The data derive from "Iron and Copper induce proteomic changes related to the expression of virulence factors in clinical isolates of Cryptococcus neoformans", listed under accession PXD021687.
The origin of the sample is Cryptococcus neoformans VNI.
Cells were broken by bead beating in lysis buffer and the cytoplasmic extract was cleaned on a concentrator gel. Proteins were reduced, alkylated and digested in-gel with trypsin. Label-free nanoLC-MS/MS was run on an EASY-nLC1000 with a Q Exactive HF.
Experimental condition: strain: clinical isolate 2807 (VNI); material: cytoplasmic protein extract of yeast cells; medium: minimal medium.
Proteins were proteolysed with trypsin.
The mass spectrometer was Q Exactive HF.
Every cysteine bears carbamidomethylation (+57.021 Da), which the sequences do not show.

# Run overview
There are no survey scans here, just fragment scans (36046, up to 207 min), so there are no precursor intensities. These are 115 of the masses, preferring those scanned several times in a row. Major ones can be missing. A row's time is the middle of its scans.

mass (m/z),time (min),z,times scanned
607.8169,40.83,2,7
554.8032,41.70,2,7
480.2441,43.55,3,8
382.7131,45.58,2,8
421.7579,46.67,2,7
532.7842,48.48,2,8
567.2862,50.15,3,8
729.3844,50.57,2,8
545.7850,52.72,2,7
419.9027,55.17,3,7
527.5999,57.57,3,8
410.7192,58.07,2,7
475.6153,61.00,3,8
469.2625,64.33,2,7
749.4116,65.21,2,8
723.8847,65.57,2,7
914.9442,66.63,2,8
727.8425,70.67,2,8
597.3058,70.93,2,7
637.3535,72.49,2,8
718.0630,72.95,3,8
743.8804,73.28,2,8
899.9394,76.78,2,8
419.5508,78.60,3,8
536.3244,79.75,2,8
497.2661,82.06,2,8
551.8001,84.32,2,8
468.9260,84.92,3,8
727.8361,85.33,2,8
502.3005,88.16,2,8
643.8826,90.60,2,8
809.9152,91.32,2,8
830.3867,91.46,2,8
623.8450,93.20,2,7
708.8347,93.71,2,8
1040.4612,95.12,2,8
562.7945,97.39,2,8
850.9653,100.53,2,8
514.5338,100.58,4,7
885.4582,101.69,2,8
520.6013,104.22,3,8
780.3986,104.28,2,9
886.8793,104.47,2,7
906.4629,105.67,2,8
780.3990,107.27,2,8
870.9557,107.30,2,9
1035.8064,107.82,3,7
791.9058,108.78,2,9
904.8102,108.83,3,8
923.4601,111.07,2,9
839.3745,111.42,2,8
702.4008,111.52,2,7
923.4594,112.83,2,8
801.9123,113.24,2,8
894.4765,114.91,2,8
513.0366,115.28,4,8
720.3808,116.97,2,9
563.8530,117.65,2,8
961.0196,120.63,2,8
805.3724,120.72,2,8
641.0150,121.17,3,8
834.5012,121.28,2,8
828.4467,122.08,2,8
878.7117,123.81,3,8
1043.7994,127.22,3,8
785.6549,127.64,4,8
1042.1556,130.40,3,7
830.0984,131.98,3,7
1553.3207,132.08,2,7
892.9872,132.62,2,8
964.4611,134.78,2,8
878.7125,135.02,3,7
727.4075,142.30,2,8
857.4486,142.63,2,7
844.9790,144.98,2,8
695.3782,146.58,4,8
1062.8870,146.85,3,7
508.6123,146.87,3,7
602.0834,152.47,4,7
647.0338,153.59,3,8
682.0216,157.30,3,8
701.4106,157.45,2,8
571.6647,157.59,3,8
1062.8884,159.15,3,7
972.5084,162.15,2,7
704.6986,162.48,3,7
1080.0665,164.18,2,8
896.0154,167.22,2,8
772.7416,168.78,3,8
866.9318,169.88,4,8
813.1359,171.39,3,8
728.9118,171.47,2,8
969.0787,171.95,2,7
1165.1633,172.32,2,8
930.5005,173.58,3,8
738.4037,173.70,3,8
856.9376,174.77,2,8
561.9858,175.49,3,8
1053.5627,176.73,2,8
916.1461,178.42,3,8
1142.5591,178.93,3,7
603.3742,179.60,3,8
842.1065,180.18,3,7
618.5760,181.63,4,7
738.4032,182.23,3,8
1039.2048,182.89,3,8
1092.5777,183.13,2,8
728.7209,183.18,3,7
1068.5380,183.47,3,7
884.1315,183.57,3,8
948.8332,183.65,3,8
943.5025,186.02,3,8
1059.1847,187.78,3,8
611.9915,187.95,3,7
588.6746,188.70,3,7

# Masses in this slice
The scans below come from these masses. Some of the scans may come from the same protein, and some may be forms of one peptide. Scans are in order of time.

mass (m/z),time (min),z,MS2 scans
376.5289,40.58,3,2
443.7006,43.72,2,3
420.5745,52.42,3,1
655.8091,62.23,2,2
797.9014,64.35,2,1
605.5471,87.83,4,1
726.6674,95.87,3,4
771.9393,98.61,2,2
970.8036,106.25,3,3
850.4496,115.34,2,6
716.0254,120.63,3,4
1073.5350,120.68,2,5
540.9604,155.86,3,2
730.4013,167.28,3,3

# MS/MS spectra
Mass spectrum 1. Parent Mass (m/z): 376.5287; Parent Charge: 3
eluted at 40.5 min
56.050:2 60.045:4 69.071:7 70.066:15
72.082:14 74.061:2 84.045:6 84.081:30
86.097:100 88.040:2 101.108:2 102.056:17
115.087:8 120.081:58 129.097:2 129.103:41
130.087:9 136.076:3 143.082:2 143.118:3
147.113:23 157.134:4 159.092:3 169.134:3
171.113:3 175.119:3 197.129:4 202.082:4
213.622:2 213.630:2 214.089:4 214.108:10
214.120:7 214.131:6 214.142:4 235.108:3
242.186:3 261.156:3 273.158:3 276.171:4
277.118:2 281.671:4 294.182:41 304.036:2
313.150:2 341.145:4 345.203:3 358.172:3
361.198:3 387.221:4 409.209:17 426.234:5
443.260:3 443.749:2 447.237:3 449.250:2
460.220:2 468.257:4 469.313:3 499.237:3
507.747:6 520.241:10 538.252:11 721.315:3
Shortlist: {"IKSNFEDFK": 0.99}
Protein: Oxidoreductase (CNAG_03983, J9VH48)
Peak labels: imm. S = 60.045, y1 2+ = 74.061, imm. E-H2O = 84.045, imm. K-NH3 = 84.081, imm. L/I = 86.097, imm. D = 88.040, imm. K = 101.108, imm. E = 102.056, imm. F = 120.081, y1-H2O = 129.103, y1-NH3 = 130.087, y1 = 147.113, int(SN) = 202.082, b4-NH3 2+ = 213.622, b2 = 242.186, y2-H2O = 276.171, int(FE) = 277.118, y2 = 294.182, y3 = 409.209, b4-NH3 = 426.234, b4 = 443.260, y8-NH3 2+ = 499.237, y8 2+ = 507.747, y4-H2O = 520.241, y4 = 538.252

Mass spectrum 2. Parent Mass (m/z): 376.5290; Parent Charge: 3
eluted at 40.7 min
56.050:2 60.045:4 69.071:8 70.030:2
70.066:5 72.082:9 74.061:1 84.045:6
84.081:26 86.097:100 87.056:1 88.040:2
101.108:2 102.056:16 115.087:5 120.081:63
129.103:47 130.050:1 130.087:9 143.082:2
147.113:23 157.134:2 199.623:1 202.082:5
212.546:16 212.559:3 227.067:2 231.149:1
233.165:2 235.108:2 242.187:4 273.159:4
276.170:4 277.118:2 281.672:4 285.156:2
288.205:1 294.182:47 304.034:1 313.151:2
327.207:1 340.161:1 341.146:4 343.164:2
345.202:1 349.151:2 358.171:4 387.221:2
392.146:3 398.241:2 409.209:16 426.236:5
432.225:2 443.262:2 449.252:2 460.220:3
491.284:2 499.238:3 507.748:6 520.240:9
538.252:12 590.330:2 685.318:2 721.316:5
Same precursor as scan 1 and at about the same time. The peaks in common include scan 1's b2, b4, y1, y1 2+, y2, y3, y4 and y8 2+.
Shortlist: {"IKSNFEDFK": 0.99}
Protein: Oxidoreductase (CNAG_03983, J9VH48)
Peak labels: imm. S = 60.045, y1 2+ = 74.061, imm. E-H2O = 84.045, imm. K-NH3 = 84.081, imm. L/I = 86.097, imm. N = 87.056, imm. D = 88.040, imm. K = 101.108, imm. E = 102.056, imm. F = 120.081, y1-H2O = 129.103, y1-NH3 = 130.087, y1 = 147.113, int(SN) = 202.082, b2 = 242.187, y2-H2O = 276.170, int(FE) = 277.118, y2 = 294.182, y5 2+ = 343.164, int(SNF) = 349.151, int(FED) = 392.146, y3 = 409.209, b4-NH3 = 426.236, b4 = 443.262, y8-NH3 2+ = 499.238, y8 2+ = 507.748, y4-H2O = 520.240, y4 = 538.252, b5 = 590.330, y5 = 685.318

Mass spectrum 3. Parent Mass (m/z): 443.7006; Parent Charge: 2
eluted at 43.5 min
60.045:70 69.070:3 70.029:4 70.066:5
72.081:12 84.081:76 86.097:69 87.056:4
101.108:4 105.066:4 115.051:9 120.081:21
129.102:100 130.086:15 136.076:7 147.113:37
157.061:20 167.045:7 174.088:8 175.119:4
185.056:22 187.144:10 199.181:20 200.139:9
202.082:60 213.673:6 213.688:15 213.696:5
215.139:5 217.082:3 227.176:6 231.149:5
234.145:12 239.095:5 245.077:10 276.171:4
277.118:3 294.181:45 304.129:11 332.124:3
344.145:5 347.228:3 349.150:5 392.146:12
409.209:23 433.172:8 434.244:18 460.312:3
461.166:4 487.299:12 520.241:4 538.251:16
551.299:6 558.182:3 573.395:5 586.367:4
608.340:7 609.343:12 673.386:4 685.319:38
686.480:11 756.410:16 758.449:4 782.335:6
Compared with scan 1, the neutral mass is about 241.18 Da lighter. Recurring here: scan 1's y1, y2, y3 and y4. Shifted by that mass: scan 1's b4 to 202.082 (b2 here).
Shortlist: {"SNFEDFK": 0.99}
Protein: Oxidoreductase (CNAG_03983, J9VH48)
Peak labels: a1 = 60.045, imm. K-NH3 = 84.081, imm. N = 87.056, imm. K = 101.108, imm. F = 120.081, y1-H2O = 129.102, y1-NH3 = 130.086, y1 = 147.113, a2 = 174.088, b2-NH3 = 185.056, b2 = 202.082, y2-H2O = 276.171, y2 = 294.181, b3-NH3 = 332.124, b3 = 349.150, int(FED) = 392.146, y3 = 409.209, b4-NH3 = 461.166, y4-H2O = 520.241, y4 = 538.251, y5 = 685.319, y6-NH3 = 782.335

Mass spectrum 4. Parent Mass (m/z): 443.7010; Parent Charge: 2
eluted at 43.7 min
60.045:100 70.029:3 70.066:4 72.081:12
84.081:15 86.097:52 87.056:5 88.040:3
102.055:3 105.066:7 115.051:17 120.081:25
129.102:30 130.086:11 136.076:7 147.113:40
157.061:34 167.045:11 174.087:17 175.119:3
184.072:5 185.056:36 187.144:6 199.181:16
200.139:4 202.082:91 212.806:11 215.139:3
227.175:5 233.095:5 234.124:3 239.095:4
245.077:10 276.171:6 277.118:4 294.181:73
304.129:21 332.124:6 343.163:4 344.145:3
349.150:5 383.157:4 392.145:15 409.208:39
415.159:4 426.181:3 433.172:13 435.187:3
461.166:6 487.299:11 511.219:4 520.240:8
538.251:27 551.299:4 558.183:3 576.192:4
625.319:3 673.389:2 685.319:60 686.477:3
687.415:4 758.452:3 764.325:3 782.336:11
Same precursor as scan 3 and at about the same time. Shared peaks include that scan's b2, b3, y1, y2, y3, y4 and y5.
Shortlist: {"SNFEDFK": 0.99}
Protein: Oxidoreductase (CNAG_03983, J9VH48)
Peak labels: a1 = 60.045, imm. K-NH3 = 84.081, imm. N = 87.056, imm. D = 88.040, imm. E = 102.055, imm. F = 120.081, y1-H2O = 129.102, y1-NH3 = 130.086, y1 = 147.113, a2 = 174.087, b2-H2O = 184.072, b2-NH3 = 185.056, b2 = 202.082, int(ED) = 245.077, y2-H2O = 276.171, int(FE) = 277.118, y2 = 294.181, b3-NH3 = 332.124, y5 2+ = 343.163, b3 = 349.150, int(FED) = 392.145, y3 = 409.208, precursor-NH3 2+ = 435.187, b4-NH3 = 461.166, y4-H2O = 520.240, y4 = 538.251, b5-NH3 = 576.192, y5 = 685.319, y6-NH3 = 782.336

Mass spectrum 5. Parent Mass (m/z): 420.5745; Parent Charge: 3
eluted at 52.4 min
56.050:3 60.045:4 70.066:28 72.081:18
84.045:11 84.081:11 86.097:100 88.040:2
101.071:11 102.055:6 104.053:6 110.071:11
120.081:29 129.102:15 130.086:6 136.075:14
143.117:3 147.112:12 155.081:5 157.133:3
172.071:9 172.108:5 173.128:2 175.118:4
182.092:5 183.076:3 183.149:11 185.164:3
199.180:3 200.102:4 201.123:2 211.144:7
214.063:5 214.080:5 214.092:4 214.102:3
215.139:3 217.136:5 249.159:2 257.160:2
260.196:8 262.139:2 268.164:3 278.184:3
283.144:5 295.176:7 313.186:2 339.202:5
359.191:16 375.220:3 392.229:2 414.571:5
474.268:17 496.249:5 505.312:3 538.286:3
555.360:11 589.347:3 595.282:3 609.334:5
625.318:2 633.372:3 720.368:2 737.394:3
Shortlist: {"QALPLQIHPDK": 0.99}
Protein: Mannose-6-phosphate isomerase (CNAG_04744, J9W0C1)
Peak labels: imm. P = 70.066, imm. Q-NH3 = 84.045, imm. K-NH3 = 84.081, imm. L/I = 86.097, imm. D = 88.040, a1 = 101.071, imm. H = 110.071, y1-H2O = 129.102, y1-NH3 = 130.086, y1 = 147.112, a2 = 172.108, b2-H2O = 182.092, b2-NH3 = 183.076, int(LP-CO) = 183.149, b2 = 200.102, int(LP) = 211.144, y2 = 262.139, b3-H2O = 295.176, b3 = 313.186, int(PLQ) = 339.202, y3 = 359.191, b4-H2O = 392.229, precursor-H2O 3+ = 414.571, y8 2+ = 474.268, y4 = 496.249, b5-H2O = 505.312, int(PLQIH) = 589.347, y5 = 609.334, b6-H2O = 633.372, y6-NH3 = 720.368, y6 = 737.394

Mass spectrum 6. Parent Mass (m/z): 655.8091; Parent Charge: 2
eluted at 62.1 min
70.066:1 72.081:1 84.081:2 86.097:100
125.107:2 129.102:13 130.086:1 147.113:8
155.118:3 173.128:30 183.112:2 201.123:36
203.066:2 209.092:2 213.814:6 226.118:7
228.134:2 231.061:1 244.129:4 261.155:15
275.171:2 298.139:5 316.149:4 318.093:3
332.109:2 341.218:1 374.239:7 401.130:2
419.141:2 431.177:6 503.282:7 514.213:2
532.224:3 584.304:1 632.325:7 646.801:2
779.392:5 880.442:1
Shortlist: {"LSDDTFEEINK": 0.99}
Protein: Oxidoreductase (CNAG_03983, J9VH48)
Peak labels: imm. K-NH3 = 84.081, imm. L/I = 86.097, y1-H2O = 129.102, y1-NH3 = 130.086, y1 = 147.113, a2 = 173.128, b2-H2O = 183.112, b2 = 201.123, int(SD) = 203.066, int(IN) = 228.134, int(DD) = 231.061, y2-NH3 = 244.129, y2 = 261.155, b3-H2O = 298.139, b3 = 316.149, int(SDD) = 318.093, int(DDT) = 332.109, y3 = 374.239, int(SDDT) = 419.141, b4 = 431.177, y4 = 503.282, b5-H2O = 514.213, b5 = 532.224, y5 = 632.325, precursor-H2O 2+ = 646.801, y6 = 779.392, y7 = 880.442

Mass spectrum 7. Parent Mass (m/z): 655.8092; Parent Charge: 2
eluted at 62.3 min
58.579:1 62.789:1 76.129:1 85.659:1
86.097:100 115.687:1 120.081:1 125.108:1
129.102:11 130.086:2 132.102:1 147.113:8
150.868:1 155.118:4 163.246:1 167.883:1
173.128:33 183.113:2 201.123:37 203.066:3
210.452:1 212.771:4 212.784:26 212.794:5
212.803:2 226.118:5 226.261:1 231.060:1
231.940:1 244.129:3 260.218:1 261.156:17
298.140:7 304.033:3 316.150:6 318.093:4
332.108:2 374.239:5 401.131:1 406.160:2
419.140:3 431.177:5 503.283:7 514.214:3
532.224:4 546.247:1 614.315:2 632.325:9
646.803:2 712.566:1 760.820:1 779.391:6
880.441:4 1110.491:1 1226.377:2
The same precursor as scan 6 and at about the same time. The peaks in common include that scan's b5, y1, y2, y3, y4, y5, y6 and y7.
Shortlist: {"LSDDTFEEINK": 0.99}
Protein: Oxidoreductase (CNAG_03983, J9VH48)
Peak labels: imm. L/I = 86.097, imm. F = 120.081, y1-H2O = 129.102, y1-NH3 = 130.086, y1 = 147.113, a2 = 173.128, b2-H2O = 183.113, b2 = 201.123, int(SD) = 203.066, int(DD) = 231.060, y2-NH3 = 244.129, y2 = 261.156, b3-H2O = 298.140, b3 = 316.150, int(SDD) = 318.093, int(DDT) = 332.108, y3 = 374.239, int(FEE) = 406.160, int(SDDT) = 419.140, b4 = 431.177, y4 = 503.283, b5-H2O = 514.214, b5 = 532.224, y5-H2O = 614.315, y5 = 632.325, precursor-H2O 2+ = 646.803, y6 = 779.391, y7 = 880.441, y9 = 1110.491

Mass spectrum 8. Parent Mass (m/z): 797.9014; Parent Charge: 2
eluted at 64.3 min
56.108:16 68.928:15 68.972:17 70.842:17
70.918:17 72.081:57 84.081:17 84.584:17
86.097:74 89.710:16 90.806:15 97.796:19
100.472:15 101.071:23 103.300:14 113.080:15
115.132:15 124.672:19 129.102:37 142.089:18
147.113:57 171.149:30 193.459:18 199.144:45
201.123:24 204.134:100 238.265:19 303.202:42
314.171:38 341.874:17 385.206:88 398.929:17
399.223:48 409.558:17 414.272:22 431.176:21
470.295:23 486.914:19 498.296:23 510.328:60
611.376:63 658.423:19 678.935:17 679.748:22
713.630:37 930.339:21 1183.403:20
Relative to scan 7, the neutral mass is about 284.18 Da heavier. Shared peaks include scan 7's b2, b4 and y1. Moved by the same mass: that scan's y3 to 658.423 (y6 here).
Shortlist: {"LSDDTFEEINKVGK": 0.90}
Protein: Oxidoreductase (CNAG_03983, J9VH48)
Peak labels: imm. V = 72.081, imm. K-NH3 = 84.081, imm. L/I = 86.097, y1-H2O = 129.102, y1 = 147.113, b2 = 201.123, y2 = 204.134, y3 = 303.202, y4-NH3 = 414.272, b4 = 431.176, y6 = 658.423

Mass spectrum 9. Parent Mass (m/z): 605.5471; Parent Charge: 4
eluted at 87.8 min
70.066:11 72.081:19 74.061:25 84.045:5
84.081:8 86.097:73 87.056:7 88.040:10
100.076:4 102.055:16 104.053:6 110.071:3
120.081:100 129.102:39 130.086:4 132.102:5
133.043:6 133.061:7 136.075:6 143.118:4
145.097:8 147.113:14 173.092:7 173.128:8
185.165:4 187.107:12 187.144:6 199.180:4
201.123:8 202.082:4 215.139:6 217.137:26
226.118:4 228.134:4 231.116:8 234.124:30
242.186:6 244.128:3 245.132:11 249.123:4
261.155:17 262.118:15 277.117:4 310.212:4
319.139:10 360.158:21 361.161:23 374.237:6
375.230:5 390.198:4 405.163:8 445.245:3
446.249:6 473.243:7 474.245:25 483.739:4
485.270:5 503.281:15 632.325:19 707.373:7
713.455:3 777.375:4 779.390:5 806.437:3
Relative to scan 7, the neutral mass is about 1108.56 Da heavier. Recurring here: that scan's y1, y2, y3, y4, y5 and y6.
Shortlist: {"IKSNFEDFKLSDDTFEEINK": 0.90}
Protein: Oxidoreductase (CNAG_03983, J9VH48)
Peak labels: y1 2+ = 74.061, imm. E-H2O = 84.045, imm. K-NH3 = 84.081, imm. L/I = 86.097, imm. N = 87.056, imm. D = 88.040, imm. E = 102.055, imm. F = 120.081, y1-H2O = 129.102, y1-NH3 = 130.086, y1 = 147.113, b2 = 242.186, y2-NH3 = 244.128, y2 = 261.155, y3 = 374.237, y6 2+ = 390.198, y4-H2O = 485.270, y4 = 503.281, y5 = 632.325, y6 = 779.390

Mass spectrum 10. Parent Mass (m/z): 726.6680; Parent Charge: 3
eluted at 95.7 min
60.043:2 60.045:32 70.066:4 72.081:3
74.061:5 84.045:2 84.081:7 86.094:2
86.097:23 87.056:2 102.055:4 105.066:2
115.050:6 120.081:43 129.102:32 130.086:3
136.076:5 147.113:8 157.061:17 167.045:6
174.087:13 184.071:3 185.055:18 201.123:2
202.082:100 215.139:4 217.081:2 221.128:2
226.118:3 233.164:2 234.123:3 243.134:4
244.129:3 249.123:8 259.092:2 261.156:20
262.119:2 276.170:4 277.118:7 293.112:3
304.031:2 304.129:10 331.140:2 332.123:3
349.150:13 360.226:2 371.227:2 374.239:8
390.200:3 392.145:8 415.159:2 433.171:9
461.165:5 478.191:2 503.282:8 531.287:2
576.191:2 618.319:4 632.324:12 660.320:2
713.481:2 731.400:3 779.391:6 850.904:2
Against scan 9, this peptide measures about 241.18 Da lighter. The peaks in common include scan 9's y1, y1 2+, y2, y3, y4, y5, y6 and y6 2+.
Shortlist: {"SNFEDFKLSDDTFEEINK": 0.99}
Protein: Oxidoreductase (CNAG_03983, J9VH48)
Peak labels: a1 = 60.045, y1 2+ = 74.061, imm. E-H2O = 84.045, imm. K-NH3 = 84.081, imm. L/I = 86.097, imm. N = 87.056, imm. E = 102.055, imm. F = 120.081, y1-H2O = 129.102, y1-NH3 = 130.086, y1 = 147.113, a2 = 174.087, b2-H2O = 184.071, b2-NH3 = 185.055, int(LS) = 201.123, b2 = 202.082, int(EI-CO) = 215.139, int(DT) = 217.081, int(TF-CO) = 221.128, int(NF-CO) = 234.123, int(EI) = 243.134, y2-NH3 = 244.129, int(TF) = 249.123, int(EE) = 259.092, y2 = 261.156, int(NF) = 262.119, int(FK) = 276.170, int(FE) = 277.118, b3-H2O = 331.140, b3-NH3 = 332.123, b3 = 349.150, y3 = 374.239, y6 2+ = 390.200, int(FED) = 392.145, b4-NH3 = 461.165, b4 = 478.191, y4 = 503.282, b5-NH3 = 576.191, y5 = 632.324, y6 = 779.391, y14 2+ = 850.904

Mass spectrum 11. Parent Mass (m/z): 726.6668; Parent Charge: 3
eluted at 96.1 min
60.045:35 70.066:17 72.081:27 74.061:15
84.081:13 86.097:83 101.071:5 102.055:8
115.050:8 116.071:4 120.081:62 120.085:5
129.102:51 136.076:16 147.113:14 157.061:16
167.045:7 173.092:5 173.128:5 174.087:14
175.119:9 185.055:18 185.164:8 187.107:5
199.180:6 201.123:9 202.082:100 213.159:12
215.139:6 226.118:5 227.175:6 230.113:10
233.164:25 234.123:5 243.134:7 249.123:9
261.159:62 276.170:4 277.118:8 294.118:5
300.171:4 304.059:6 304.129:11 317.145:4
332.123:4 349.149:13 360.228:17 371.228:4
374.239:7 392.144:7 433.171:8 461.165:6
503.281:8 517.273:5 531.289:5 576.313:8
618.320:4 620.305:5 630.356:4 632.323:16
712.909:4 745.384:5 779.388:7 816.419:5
The same precursor as scan 10 and at about the same time. Recurring here: that scan's b3, y1, y1 2+, y2, y3, y4, y5 and y6.
Shortlist: {"SNFEDFKLSDDTFEEINK": 0.90}
Protein: Oxidoreductase (CNAG_03983, J9VH48)
Peak labels: a1 = 60.045, y1 2+ = 74.061, imm. K-NH3 = 84.081, imm. L/I = 86.097, imm. E = 102.055, imm. F = 120.081, y1-H2O = 129.102, y1 = 147.113, int(LS-CO) = 173.128, a2 = 174.087, b2-NH3 = 185.055, int(LS) = 201.123, b2 = 202.082, int(EI-CO) = 215.139, int(EI) = 243.134, int(TF) = 249.123, y2 = 261.159, int(FK) = 276.170, int(FE) = 277.118, b3-NH3 = 332.123, b3 = 349.149, y3 = 374.239, int(FED) = 392.144, b4-NH3 = 461.165, y4 = 503.281, y5 = 632.323, y6 = 779.388

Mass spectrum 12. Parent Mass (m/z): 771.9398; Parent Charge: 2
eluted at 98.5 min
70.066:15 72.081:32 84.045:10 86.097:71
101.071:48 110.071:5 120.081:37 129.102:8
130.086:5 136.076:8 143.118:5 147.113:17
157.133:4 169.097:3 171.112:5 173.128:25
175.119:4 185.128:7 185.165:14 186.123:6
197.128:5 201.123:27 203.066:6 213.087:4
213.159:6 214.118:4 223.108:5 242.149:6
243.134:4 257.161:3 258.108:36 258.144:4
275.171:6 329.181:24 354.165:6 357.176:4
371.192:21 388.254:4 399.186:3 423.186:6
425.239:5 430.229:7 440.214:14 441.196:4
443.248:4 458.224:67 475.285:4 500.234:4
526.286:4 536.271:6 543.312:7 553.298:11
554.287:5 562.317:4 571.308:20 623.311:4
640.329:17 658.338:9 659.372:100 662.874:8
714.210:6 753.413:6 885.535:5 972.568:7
Shortlist: {"SLQEISLLPSSLQK": 0.99}
Protein: Mannose-6-phosphate isomerase (CNAG_04744, J9W0C1)
Peak labels: imm. P = 70.066, imm. E-H2O = 84.045, imm. L/I = 86.097, imm. Q = 101.071, y1-H2O = 129.102, y1-NH3 = 130.086, y1 = 147.113, a2 = 173.128, b2 = 201.123, int(LQ) = 242.149, int(EI) = 243.134, y2-H2O = 257.161, int(QE) = 258.108, y2-NH3 = 258.144, y2 = 275.171, b3 = 329.181, int(LQE) = 371.192, y3 = 388.254, a4 = 430.229, b4-H2O = 440.214, b4-NH3 = 441.196, int(EISL) = 443.248, b4 = 458.224, y4 = 475.285, a5 = 543.312, b5-H2O = 553.298, b5-NH3 = 554.287, y5 = 562.317, b5 = 571.308, b6-H2O = 640.329, b6 = 658.338, y6 = 659.372, y12-H2O 2+ = 662.874, b7-H2O = 753.413, y8 = 885.535, y9 = 972.568

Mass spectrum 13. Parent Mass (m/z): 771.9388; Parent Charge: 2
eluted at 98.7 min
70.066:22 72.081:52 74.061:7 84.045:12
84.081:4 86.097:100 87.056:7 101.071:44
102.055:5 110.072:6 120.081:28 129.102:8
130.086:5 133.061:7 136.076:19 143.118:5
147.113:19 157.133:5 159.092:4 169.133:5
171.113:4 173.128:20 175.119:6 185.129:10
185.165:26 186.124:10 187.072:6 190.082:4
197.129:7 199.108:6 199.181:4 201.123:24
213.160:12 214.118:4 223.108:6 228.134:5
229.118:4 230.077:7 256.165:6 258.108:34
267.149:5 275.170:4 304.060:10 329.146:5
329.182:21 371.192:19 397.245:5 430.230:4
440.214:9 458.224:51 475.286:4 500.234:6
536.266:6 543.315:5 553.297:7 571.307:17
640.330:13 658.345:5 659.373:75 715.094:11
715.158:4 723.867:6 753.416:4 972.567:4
The same precursor as scan 12 and at about the same time. Shared peaks include scan 12's b4, b5, b6, y1, y2, y4, y6 and y9.
Shortlist: {"SLQEISLLPSSLQK": 0.99}
Protein: Mannose-6-phosphate isomerase (CNAG_04744, J9W0C1)
Peak labels: imm. P = 70.066, imm. E-H2O = 84.045, imm. K-NH3 = 84.081, imm. L/I = 86.097, imm. Q = 101.071, imm. E = 102.055, y1-H2O = 129.102, y1-NH3 = 130.086, y1 = 147.113, a2 = 173.128, b2 = 201.123, int(QE) = 258.108, y2 = 275.170, b3 = 329.182, int(LQE) = 371.192, a4 = 430.230, b4-H2O = 440.214, b4 = 458.224, y4 = 475.286, a5 = 543.315, b5-H2O = 553.297, b5 = 571.307, b6-H2O = 640.330, b6 = 658.345, y6 = 659.373, b7-H2O = 753.416, y9 = 972.567

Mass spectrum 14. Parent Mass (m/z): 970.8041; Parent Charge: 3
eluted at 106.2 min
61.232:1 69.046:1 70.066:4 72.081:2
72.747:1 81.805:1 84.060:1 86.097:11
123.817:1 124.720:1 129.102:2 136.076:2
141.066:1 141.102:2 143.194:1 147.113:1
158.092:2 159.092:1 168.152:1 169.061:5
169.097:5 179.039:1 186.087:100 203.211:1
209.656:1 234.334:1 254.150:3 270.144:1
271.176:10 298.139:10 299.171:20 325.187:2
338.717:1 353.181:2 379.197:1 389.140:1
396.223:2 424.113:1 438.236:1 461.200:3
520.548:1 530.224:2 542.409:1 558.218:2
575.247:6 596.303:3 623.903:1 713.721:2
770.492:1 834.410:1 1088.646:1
Shortlist: {"ANIPAEYNPSWPINVFGEKSEEQYK": 0.90}
Protein: Oxidoreductase (CNAG_03983, J9VH48)
Peak labels: imm. P = 70.066, imm. V = 72.081, imm. L/I = 86.097, y1-H2O = 129.102, imm. Y = 136.076, int(PA-CO) = 141.102, y1 = 147.113, a2 = 158.092, imm. W = 159.092, b2-NH3 = 169.061, int(PA) = 169.097, b2 = 186.087, a3 = 271.176, int(PAE) = 298.139, b3 = 299.171, int(NIP) = 325.187, b4-NH3 = 379.197, b4 = 396.223, y3 = 438.236, int(PAEY) = 461.200, int(PAEYN) = 575.247, b6 = 596.303, y14 2+ = 834.410

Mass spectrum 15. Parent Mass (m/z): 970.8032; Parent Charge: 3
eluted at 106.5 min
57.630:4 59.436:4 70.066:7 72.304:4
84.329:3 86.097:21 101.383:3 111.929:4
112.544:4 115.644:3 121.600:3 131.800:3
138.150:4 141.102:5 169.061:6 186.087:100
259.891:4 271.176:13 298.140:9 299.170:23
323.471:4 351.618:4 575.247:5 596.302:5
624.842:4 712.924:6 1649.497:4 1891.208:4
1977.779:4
The same precursor as scan 14 and at about the same time. Recurring here: scan 14's b2, b3 and b6.
Shortlist: {"ANIPAEYNPSWPINVFGEKSEEQYK": 0.60}
Protein: Oxidoreductase (CNAG_03983, J9VH48), if the peptide is right
Peak labels: imm. P = 70.066, imm. L/I = 86.097, b2-NH3 = 169.061, b2 = 186.087, a3 = 271.176, int(PAE) = 298.140, b3 = 299.170, int(PAEYN) = 575.247, b6 = 596.302

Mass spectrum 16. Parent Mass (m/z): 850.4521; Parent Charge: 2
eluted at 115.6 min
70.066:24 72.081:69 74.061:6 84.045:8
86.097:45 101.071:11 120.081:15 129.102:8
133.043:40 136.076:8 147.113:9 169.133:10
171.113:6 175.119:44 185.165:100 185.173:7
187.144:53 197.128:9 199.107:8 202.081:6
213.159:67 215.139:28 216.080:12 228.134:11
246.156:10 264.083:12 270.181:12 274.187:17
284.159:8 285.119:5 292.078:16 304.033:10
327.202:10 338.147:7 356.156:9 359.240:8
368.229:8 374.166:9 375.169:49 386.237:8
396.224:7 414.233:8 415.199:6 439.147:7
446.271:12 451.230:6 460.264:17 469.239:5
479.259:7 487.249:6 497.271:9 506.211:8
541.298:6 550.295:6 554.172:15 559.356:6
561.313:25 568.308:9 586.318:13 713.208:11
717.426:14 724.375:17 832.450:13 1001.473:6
Shortlist: unknown
A peptide near this m/z would explain some peaks: TICMFDVDGTLSLAR (2+), giving y1 = 175.119, b2 = 215.139, y2 = 246.156, y3 = 359.240, b3 = 375.169, y4 = 446.271, b4 = 506.211, y5 = 559.356, y7 = 717.426, y8 = 832.450

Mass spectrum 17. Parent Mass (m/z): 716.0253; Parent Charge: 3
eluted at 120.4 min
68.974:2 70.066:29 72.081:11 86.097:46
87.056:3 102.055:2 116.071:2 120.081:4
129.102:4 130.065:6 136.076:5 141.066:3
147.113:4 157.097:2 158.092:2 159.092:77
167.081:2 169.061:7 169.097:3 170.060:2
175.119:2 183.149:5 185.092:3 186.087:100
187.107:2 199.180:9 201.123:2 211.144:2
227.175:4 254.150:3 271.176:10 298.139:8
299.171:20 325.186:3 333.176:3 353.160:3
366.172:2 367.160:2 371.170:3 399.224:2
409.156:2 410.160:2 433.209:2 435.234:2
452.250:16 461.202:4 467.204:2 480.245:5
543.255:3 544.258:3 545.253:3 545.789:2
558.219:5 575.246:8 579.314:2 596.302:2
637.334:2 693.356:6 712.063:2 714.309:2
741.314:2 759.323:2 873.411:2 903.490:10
Against scan 14, this peptide measures about 764.34 Da lighter. The peaks in common include that scan's b2, b3, b6 and y1. Shifted by that mass, divided by the ion's charge: that scan's y14 2+ to 452.250 (y8 2+ here).
Shortlist: {"ANIPAEYNPSWPINVFGEK": 0.99}
Protein: Oxidoreductase (CNAG_03983, J9VH48)
Peak labels: imm. P = 70.066, imm. V = 72.081, imm. L/I = 86.097, imm. N = 87.056, imm. E = 102.055, imm. F = 120.081, y1-H2O = 129.102, imm. Y = 136.076, y1 = 147.113, int(PS-CO) = 157.097, a2 = 158.092, imm. W = 159.092, int(PS-H2O) = 167.081, b2-NH3 = 169.061, int(PA) = 169.097, int(IP-CO) = 183.149, int(PS) = 185.092, b2 = 186.087, int(IP) = 211.144, a3 = 271.176, int(PAE) = 298.139, b3 = 299.171, int(NIP) = 325.186, y3 = 333.176, int(PSW-H2O) = 353.160, int(PSW) = 371.170, int(VFGE) = 433.209, y8 2+ = 452.250, int(PAEY) = 461.202, y4 = 480.245, int(PAEYN) = 575.246, y5 = 579.314, b6 = 596.302, y11 2+ = 637.334, y6 = 693.356, b8 = 873.411, y8 = 903.490

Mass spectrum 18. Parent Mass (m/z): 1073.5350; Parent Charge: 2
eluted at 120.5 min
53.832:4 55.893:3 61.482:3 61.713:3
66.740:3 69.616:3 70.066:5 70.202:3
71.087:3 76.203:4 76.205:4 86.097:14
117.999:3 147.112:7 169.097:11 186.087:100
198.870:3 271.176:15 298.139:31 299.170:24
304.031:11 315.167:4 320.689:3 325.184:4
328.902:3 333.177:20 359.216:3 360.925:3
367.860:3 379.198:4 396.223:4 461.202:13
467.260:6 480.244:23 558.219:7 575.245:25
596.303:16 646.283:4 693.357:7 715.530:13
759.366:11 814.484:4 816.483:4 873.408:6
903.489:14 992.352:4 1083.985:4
The same neutral mass as scan 17, at another charge and at about the same time. Shared peaks include scan 17's b3, b6, b8, y1, y3, y4, y6 and y8.
Shortlist: {"ANIPAEYNPSWPINVFGEK": 0.99}
Protein: Oxidoreductase (CNAG_03983, J9VH48)
Peak labels: imm. P = 70.066, imm. L/I = 86.097, y1 = 147.112, int(PA) = 169.097, b2 = 186.087, a3 = 271.176, int(PAE) = 298.139, b3 = 299.170, y3-H2O = 315.167, int(NIP) = 325.184, y3 = 333.177, b4-NH3 = 379.198, b4 = 396.223, int(PAEY) = 461.202, b5 = 467.260, y4 = 480.244, int(PAEYN) = 575.245, b6 = 596.303, y6 = 693.357, b7 = 759.366, b8 = 873.408, y8 = 903.489

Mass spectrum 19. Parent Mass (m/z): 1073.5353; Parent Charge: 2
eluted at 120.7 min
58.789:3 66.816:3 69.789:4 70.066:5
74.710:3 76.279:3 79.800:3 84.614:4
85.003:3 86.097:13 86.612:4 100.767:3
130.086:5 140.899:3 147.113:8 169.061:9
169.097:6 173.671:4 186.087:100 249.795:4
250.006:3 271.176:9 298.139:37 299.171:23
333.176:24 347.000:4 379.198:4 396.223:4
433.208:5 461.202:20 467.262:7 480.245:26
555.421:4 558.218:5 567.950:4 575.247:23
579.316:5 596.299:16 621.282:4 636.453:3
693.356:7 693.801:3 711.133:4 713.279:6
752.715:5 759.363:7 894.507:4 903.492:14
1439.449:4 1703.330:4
Same precursor as scan 18 and at about the same time. Recurring here: that scan's b5, b6, b7, y1, y3, y4, y6 and y8.
Shortlist: {"ANIPAEYNPSWPINVFGEK": 0.99}
Protein: Oxidoreductase (CNAG_03983, J9VH48)
Peak labels: imm. P = 70.066, imm. L/I = 86.097, y1-NH3 = 130.086, y1 = 147.113, b2-NH3 = 169.061, int(PA) = 169.097, b2 = 186.087, a3 = 271.176, int(PAE) = 298.139, b3 = 299.171, y3 = 333.176, b4-NH3 = 379.198, b4 = 396.223, int(VFGE) = 433.208, int(PAEY) = 461.202, b5 = 467.262, y4 = 480.245, int(PAEYN) = 575.247, y5 = 579.316, b6 = 596.299, y6 = 693.356, b7 = 759.363, y8 = 903.492

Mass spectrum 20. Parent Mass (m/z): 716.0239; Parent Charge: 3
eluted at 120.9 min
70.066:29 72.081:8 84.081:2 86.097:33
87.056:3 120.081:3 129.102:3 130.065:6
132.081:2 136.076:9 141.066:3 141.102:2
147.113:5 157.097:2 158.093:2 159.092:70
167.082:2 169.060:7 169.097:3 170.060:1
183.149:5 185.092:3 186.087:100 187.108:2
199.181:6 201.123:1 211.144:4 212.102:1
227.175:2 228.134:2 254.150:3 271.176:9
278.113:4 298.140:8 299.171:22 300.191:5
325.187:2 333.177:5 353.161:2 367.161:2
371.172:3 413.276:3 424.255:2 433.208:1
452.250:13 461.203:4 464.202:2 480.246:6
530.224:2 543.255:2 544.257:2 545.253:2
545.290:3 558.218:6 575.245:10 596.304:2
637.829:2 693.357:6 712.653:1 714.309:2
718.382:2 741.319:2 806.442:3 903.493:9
The same precursor as scan 17. The peaks in common include scan 17's b3, b6, y1, y3, y4, y6, y8 and y8 2+.
Shortlist: {"ANIPAEYNPSWPINVFGEK": 0.99}
Protein: Oxidoreductase (CNAG_03983, J9VH48)
Peak labels: imm. P = 70.066, imm. V = 72.081, imm. K-NH3 = 84.081, imm. L/I = 86.097, imm. N = 87.056, imm. F = 120.081, y1-H2O = 129.102, imm. Y = 136.076, int(PA-CO) = 141.102, y1 = 147.113, int(PS-CO) = 157.097, a2 = 158.093, imm. W = 159.092, int(PS-H2O) = 167.082, b2-NH3 = 169.060, int(PA) = 169.097, int(IP-CO) = 183.149, int(PS) = 185.092, b2 = 186.087, int(IP) = 211.144, int(NP) = 212.102, int(NI) = 228.134, a3 = 271.176, int(YN) = 278.113, int(PAE) = 298.140, b3 = 299.171, int(NIP) = 325.187, y3 = 333.177, int(PSW-H2O) = 353.161, int(PSW) = 371.172, int(PINV) = 424.255, int(VFGE) = 433.208, y8 2+ = 452.250, int(PAEY) = 461.203, y4 = 480.246, y9 2+ = 545.290, int(PAEYN) = 575.245, b6 = 596.304, y6 = 693.357, y7 = 806.442, y8 = 903.493

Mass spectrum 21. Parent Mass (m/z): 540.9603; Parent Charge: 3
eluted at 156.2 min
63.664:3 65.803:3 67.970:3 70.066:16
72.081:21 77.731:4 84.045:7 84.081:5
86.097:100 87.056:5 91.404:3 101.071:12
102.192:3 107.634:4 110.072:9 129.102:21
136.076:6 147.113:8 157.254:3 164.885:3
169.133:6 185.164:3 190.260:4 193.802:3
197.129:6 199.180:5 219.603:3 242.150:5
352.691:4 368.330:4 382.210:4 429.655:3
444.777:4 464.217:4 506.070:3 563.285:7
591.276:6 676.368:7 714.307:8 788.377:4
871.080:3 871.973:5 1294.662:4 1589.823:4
Shortlist: no reliable match

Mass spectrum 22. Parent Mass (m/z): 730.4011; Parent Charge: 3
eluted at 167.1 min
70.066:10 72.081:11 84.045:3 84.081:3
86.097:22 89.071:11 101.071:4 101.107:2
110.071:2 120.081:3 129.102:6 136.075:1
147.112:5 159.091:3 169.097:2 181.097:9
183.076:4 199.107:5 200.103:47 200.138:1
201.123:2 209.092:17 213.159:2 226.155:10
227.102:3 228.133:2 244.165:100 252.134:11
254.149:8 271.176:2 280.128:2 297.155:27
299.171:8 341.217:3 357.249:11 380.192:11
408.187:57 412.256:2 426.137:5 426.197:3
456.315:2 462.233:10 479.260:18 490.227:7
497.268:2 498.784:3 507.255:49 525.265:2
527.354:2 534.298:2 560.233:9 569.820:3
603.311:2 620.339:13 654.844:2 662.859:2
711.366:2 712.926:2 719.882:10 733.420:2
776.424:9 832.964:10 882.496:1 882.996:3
Shortlist: {"EPAQVLINWAAHQGFAVIPK": 0.99}
Protein: Oxidoreductase (CNAG_03983, J9VH48)
Peak labels: imm. P = 70.066, imm. V = 72.081, imm. E-H2O = 84.045, imm. K-NH3 = 84.081, imm. L/I = 86.097, imm. Q = 101.071, imm. K = 101.107, imm. H = 110.071, imm. F = 120.081, y1-H2O = 129.102, y1 = 147.112, imm. W = 159.091, int(PA) = 169.097, a2 = 199.107, int(AQ) = 200.103, int(QV-CO) = 200.138, b2-H2O = 209.092, int(VL) = 213.159, y2-H2O = 226.155, b2 = 227.102, int(QV) = 228.133, y2 = 244.165, b3-H2O = 280.128, int(PAQ) = 297.155, int(AQV) = 299.171, int(QVL) = 341.217, y3 = 357.249, b4-H2O = 408.187, int(AQVL) = 412.256, b4 = 426.197, y4 = 456.315, a5 = 497.268, y9 2+ = 498.784, b5-H2O = 507.255, b5 = 525.265, y5 = 527.354, y10 2+ = 534.298, y11 2+ = 569.820, b6-H2O = 620.339, y12 2+ = 662.859, y13-NH3 2+ = 711.366, y13 2+ = 719.882, b7-H2O = 733.420, y14 2+ = 776.424, y15 2+ = 832.964, y16 2+ = 882.496, y16 2+ isotope = 882.996

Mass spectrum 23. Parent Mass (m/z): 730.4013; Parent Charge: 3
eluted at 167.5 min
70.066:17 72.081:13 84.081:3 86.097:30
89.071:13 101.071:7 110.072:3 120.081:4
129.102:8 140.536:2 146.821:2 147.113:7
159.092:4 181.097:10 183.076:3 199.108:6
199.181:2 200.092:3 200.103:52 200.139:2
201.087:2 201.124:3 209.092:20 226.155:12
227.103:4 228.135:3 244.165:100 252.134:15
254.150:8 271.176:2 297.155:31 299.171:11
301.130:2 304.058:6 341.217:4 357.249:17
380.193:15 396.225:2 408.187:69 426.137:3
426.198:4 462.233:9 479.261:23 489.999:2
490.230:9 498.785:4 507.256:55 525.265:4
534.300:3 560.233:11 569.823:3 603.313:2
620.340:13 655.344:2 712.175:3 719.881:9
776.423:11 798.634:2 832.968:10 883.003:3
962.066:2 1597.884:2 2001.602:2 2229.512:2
Same precursor as scan 22 and at about the same time. Recurring here: scan 22's y2, y3, y9 2+, y10 2+, y11 2+, y13 2+, y14 2+ and y15 2+.
Shortlist: {"EPAQVLINWAAHQGFAVIPK": 0.99}
Protein: Oxidoreductase (CNAG_03983, J9VH48)
Peak labels: imm. P = 70.066, imm. V = 72.081, imm. K-NH3 = 84.081, imm. L/I = 86.097, imm. Q = 101.071, imm. H = 110.072, imm. F = 120.081, y1-H2O = 129.102, y1 = 147.113, imm. W = 159.092, a2 = 199.108, int(AQ) = 200.103, int(QV-CO) = 200.139, b2-H2O = 209.092, y2-H2O = 226.155, b2 = 227.103, int(QV) = 228.135, y2 = 244.165, int(PAQ) = 297.155, int(AQV) = 299.171, int(NW) = 301.130, int(QVL) = 341.217, y3 = 357.249, int(PAQV) = 396.225, b4-H2O = 408.187, b4 = 426.198, y9 2+ = 498.785, b5-H2O = 507.256, b5 = 525.265, y10 2+ = 534.300, y11 2+ = 569.823, b6-H2O = 620.340, y13 2+ = 719.881, y14 2+ = 776.423, y15 2+ = 832.968

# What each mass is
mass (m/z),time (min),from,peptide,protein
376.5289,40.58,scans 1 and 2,IKSNFEDFK,Oxidoreductase (J9VH48)
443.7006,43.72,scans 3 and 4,SNFEDFK,Oxidoreductase (J9VH48)
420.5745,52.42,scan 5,QALPLQIHPDK,Mannose-6-phosphate isomerase (J9W0C1)
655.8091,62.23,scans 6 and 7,LSDDTFEEINK,Oxidoreductase (J9VH48)
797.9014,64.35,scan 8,LSDDTFEEINKVGK,Oxidoreductase (J9VH48)
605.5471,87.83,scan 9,IKSNFEDFKLSDDTFEEINK,Oxidoreductase (J9VH48)
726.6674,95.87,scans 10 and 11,SNFEDFKLSDDTFEEINK,Oxidoreductase (J9VH48)
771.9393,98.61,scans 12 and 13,SLQEISLLPSSLQK,Mannose-6-phosphate isomerase (J9W0C1)
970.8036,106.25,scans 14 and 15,ANIPAEYNPSWPINVFGEKSEEQYK,Oxidoreductase (J9VH48)
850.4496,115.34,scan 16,no label,-
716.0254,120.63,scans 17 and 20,ANIPAEYNPSWPINVFGEK,Oxidoreductase (J9VH48)
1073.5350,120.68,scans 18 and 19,ANIPAEYNPSWPINVFGEK,Oxidoreductase (J9VH48)
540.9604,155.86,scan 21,no label,-
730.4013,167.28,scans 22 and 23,EPAQVLINWAAHQGFAVIPK,Oxidoreductase (J9VH48)

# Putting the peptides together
- Scans 1, 2, 3, 4, 6, 7, 8, 9, 10, 11, 14, 17, 18, 19, 20, 22 and 23: 9 peptides of Oxidoreductase (CNAG_03983, J9VH48). These scans cover residues 238-257, 264-286 and 292-316 of its 319 residues. Scan 15 may belong here too.
- Scans 5, 12 and 13: 2 peptides of Mannose-6-phosphate isomerase (CNAG_04744, J9W0C1). These scans cover residues 121-131 and 180-193 of its 456 residues.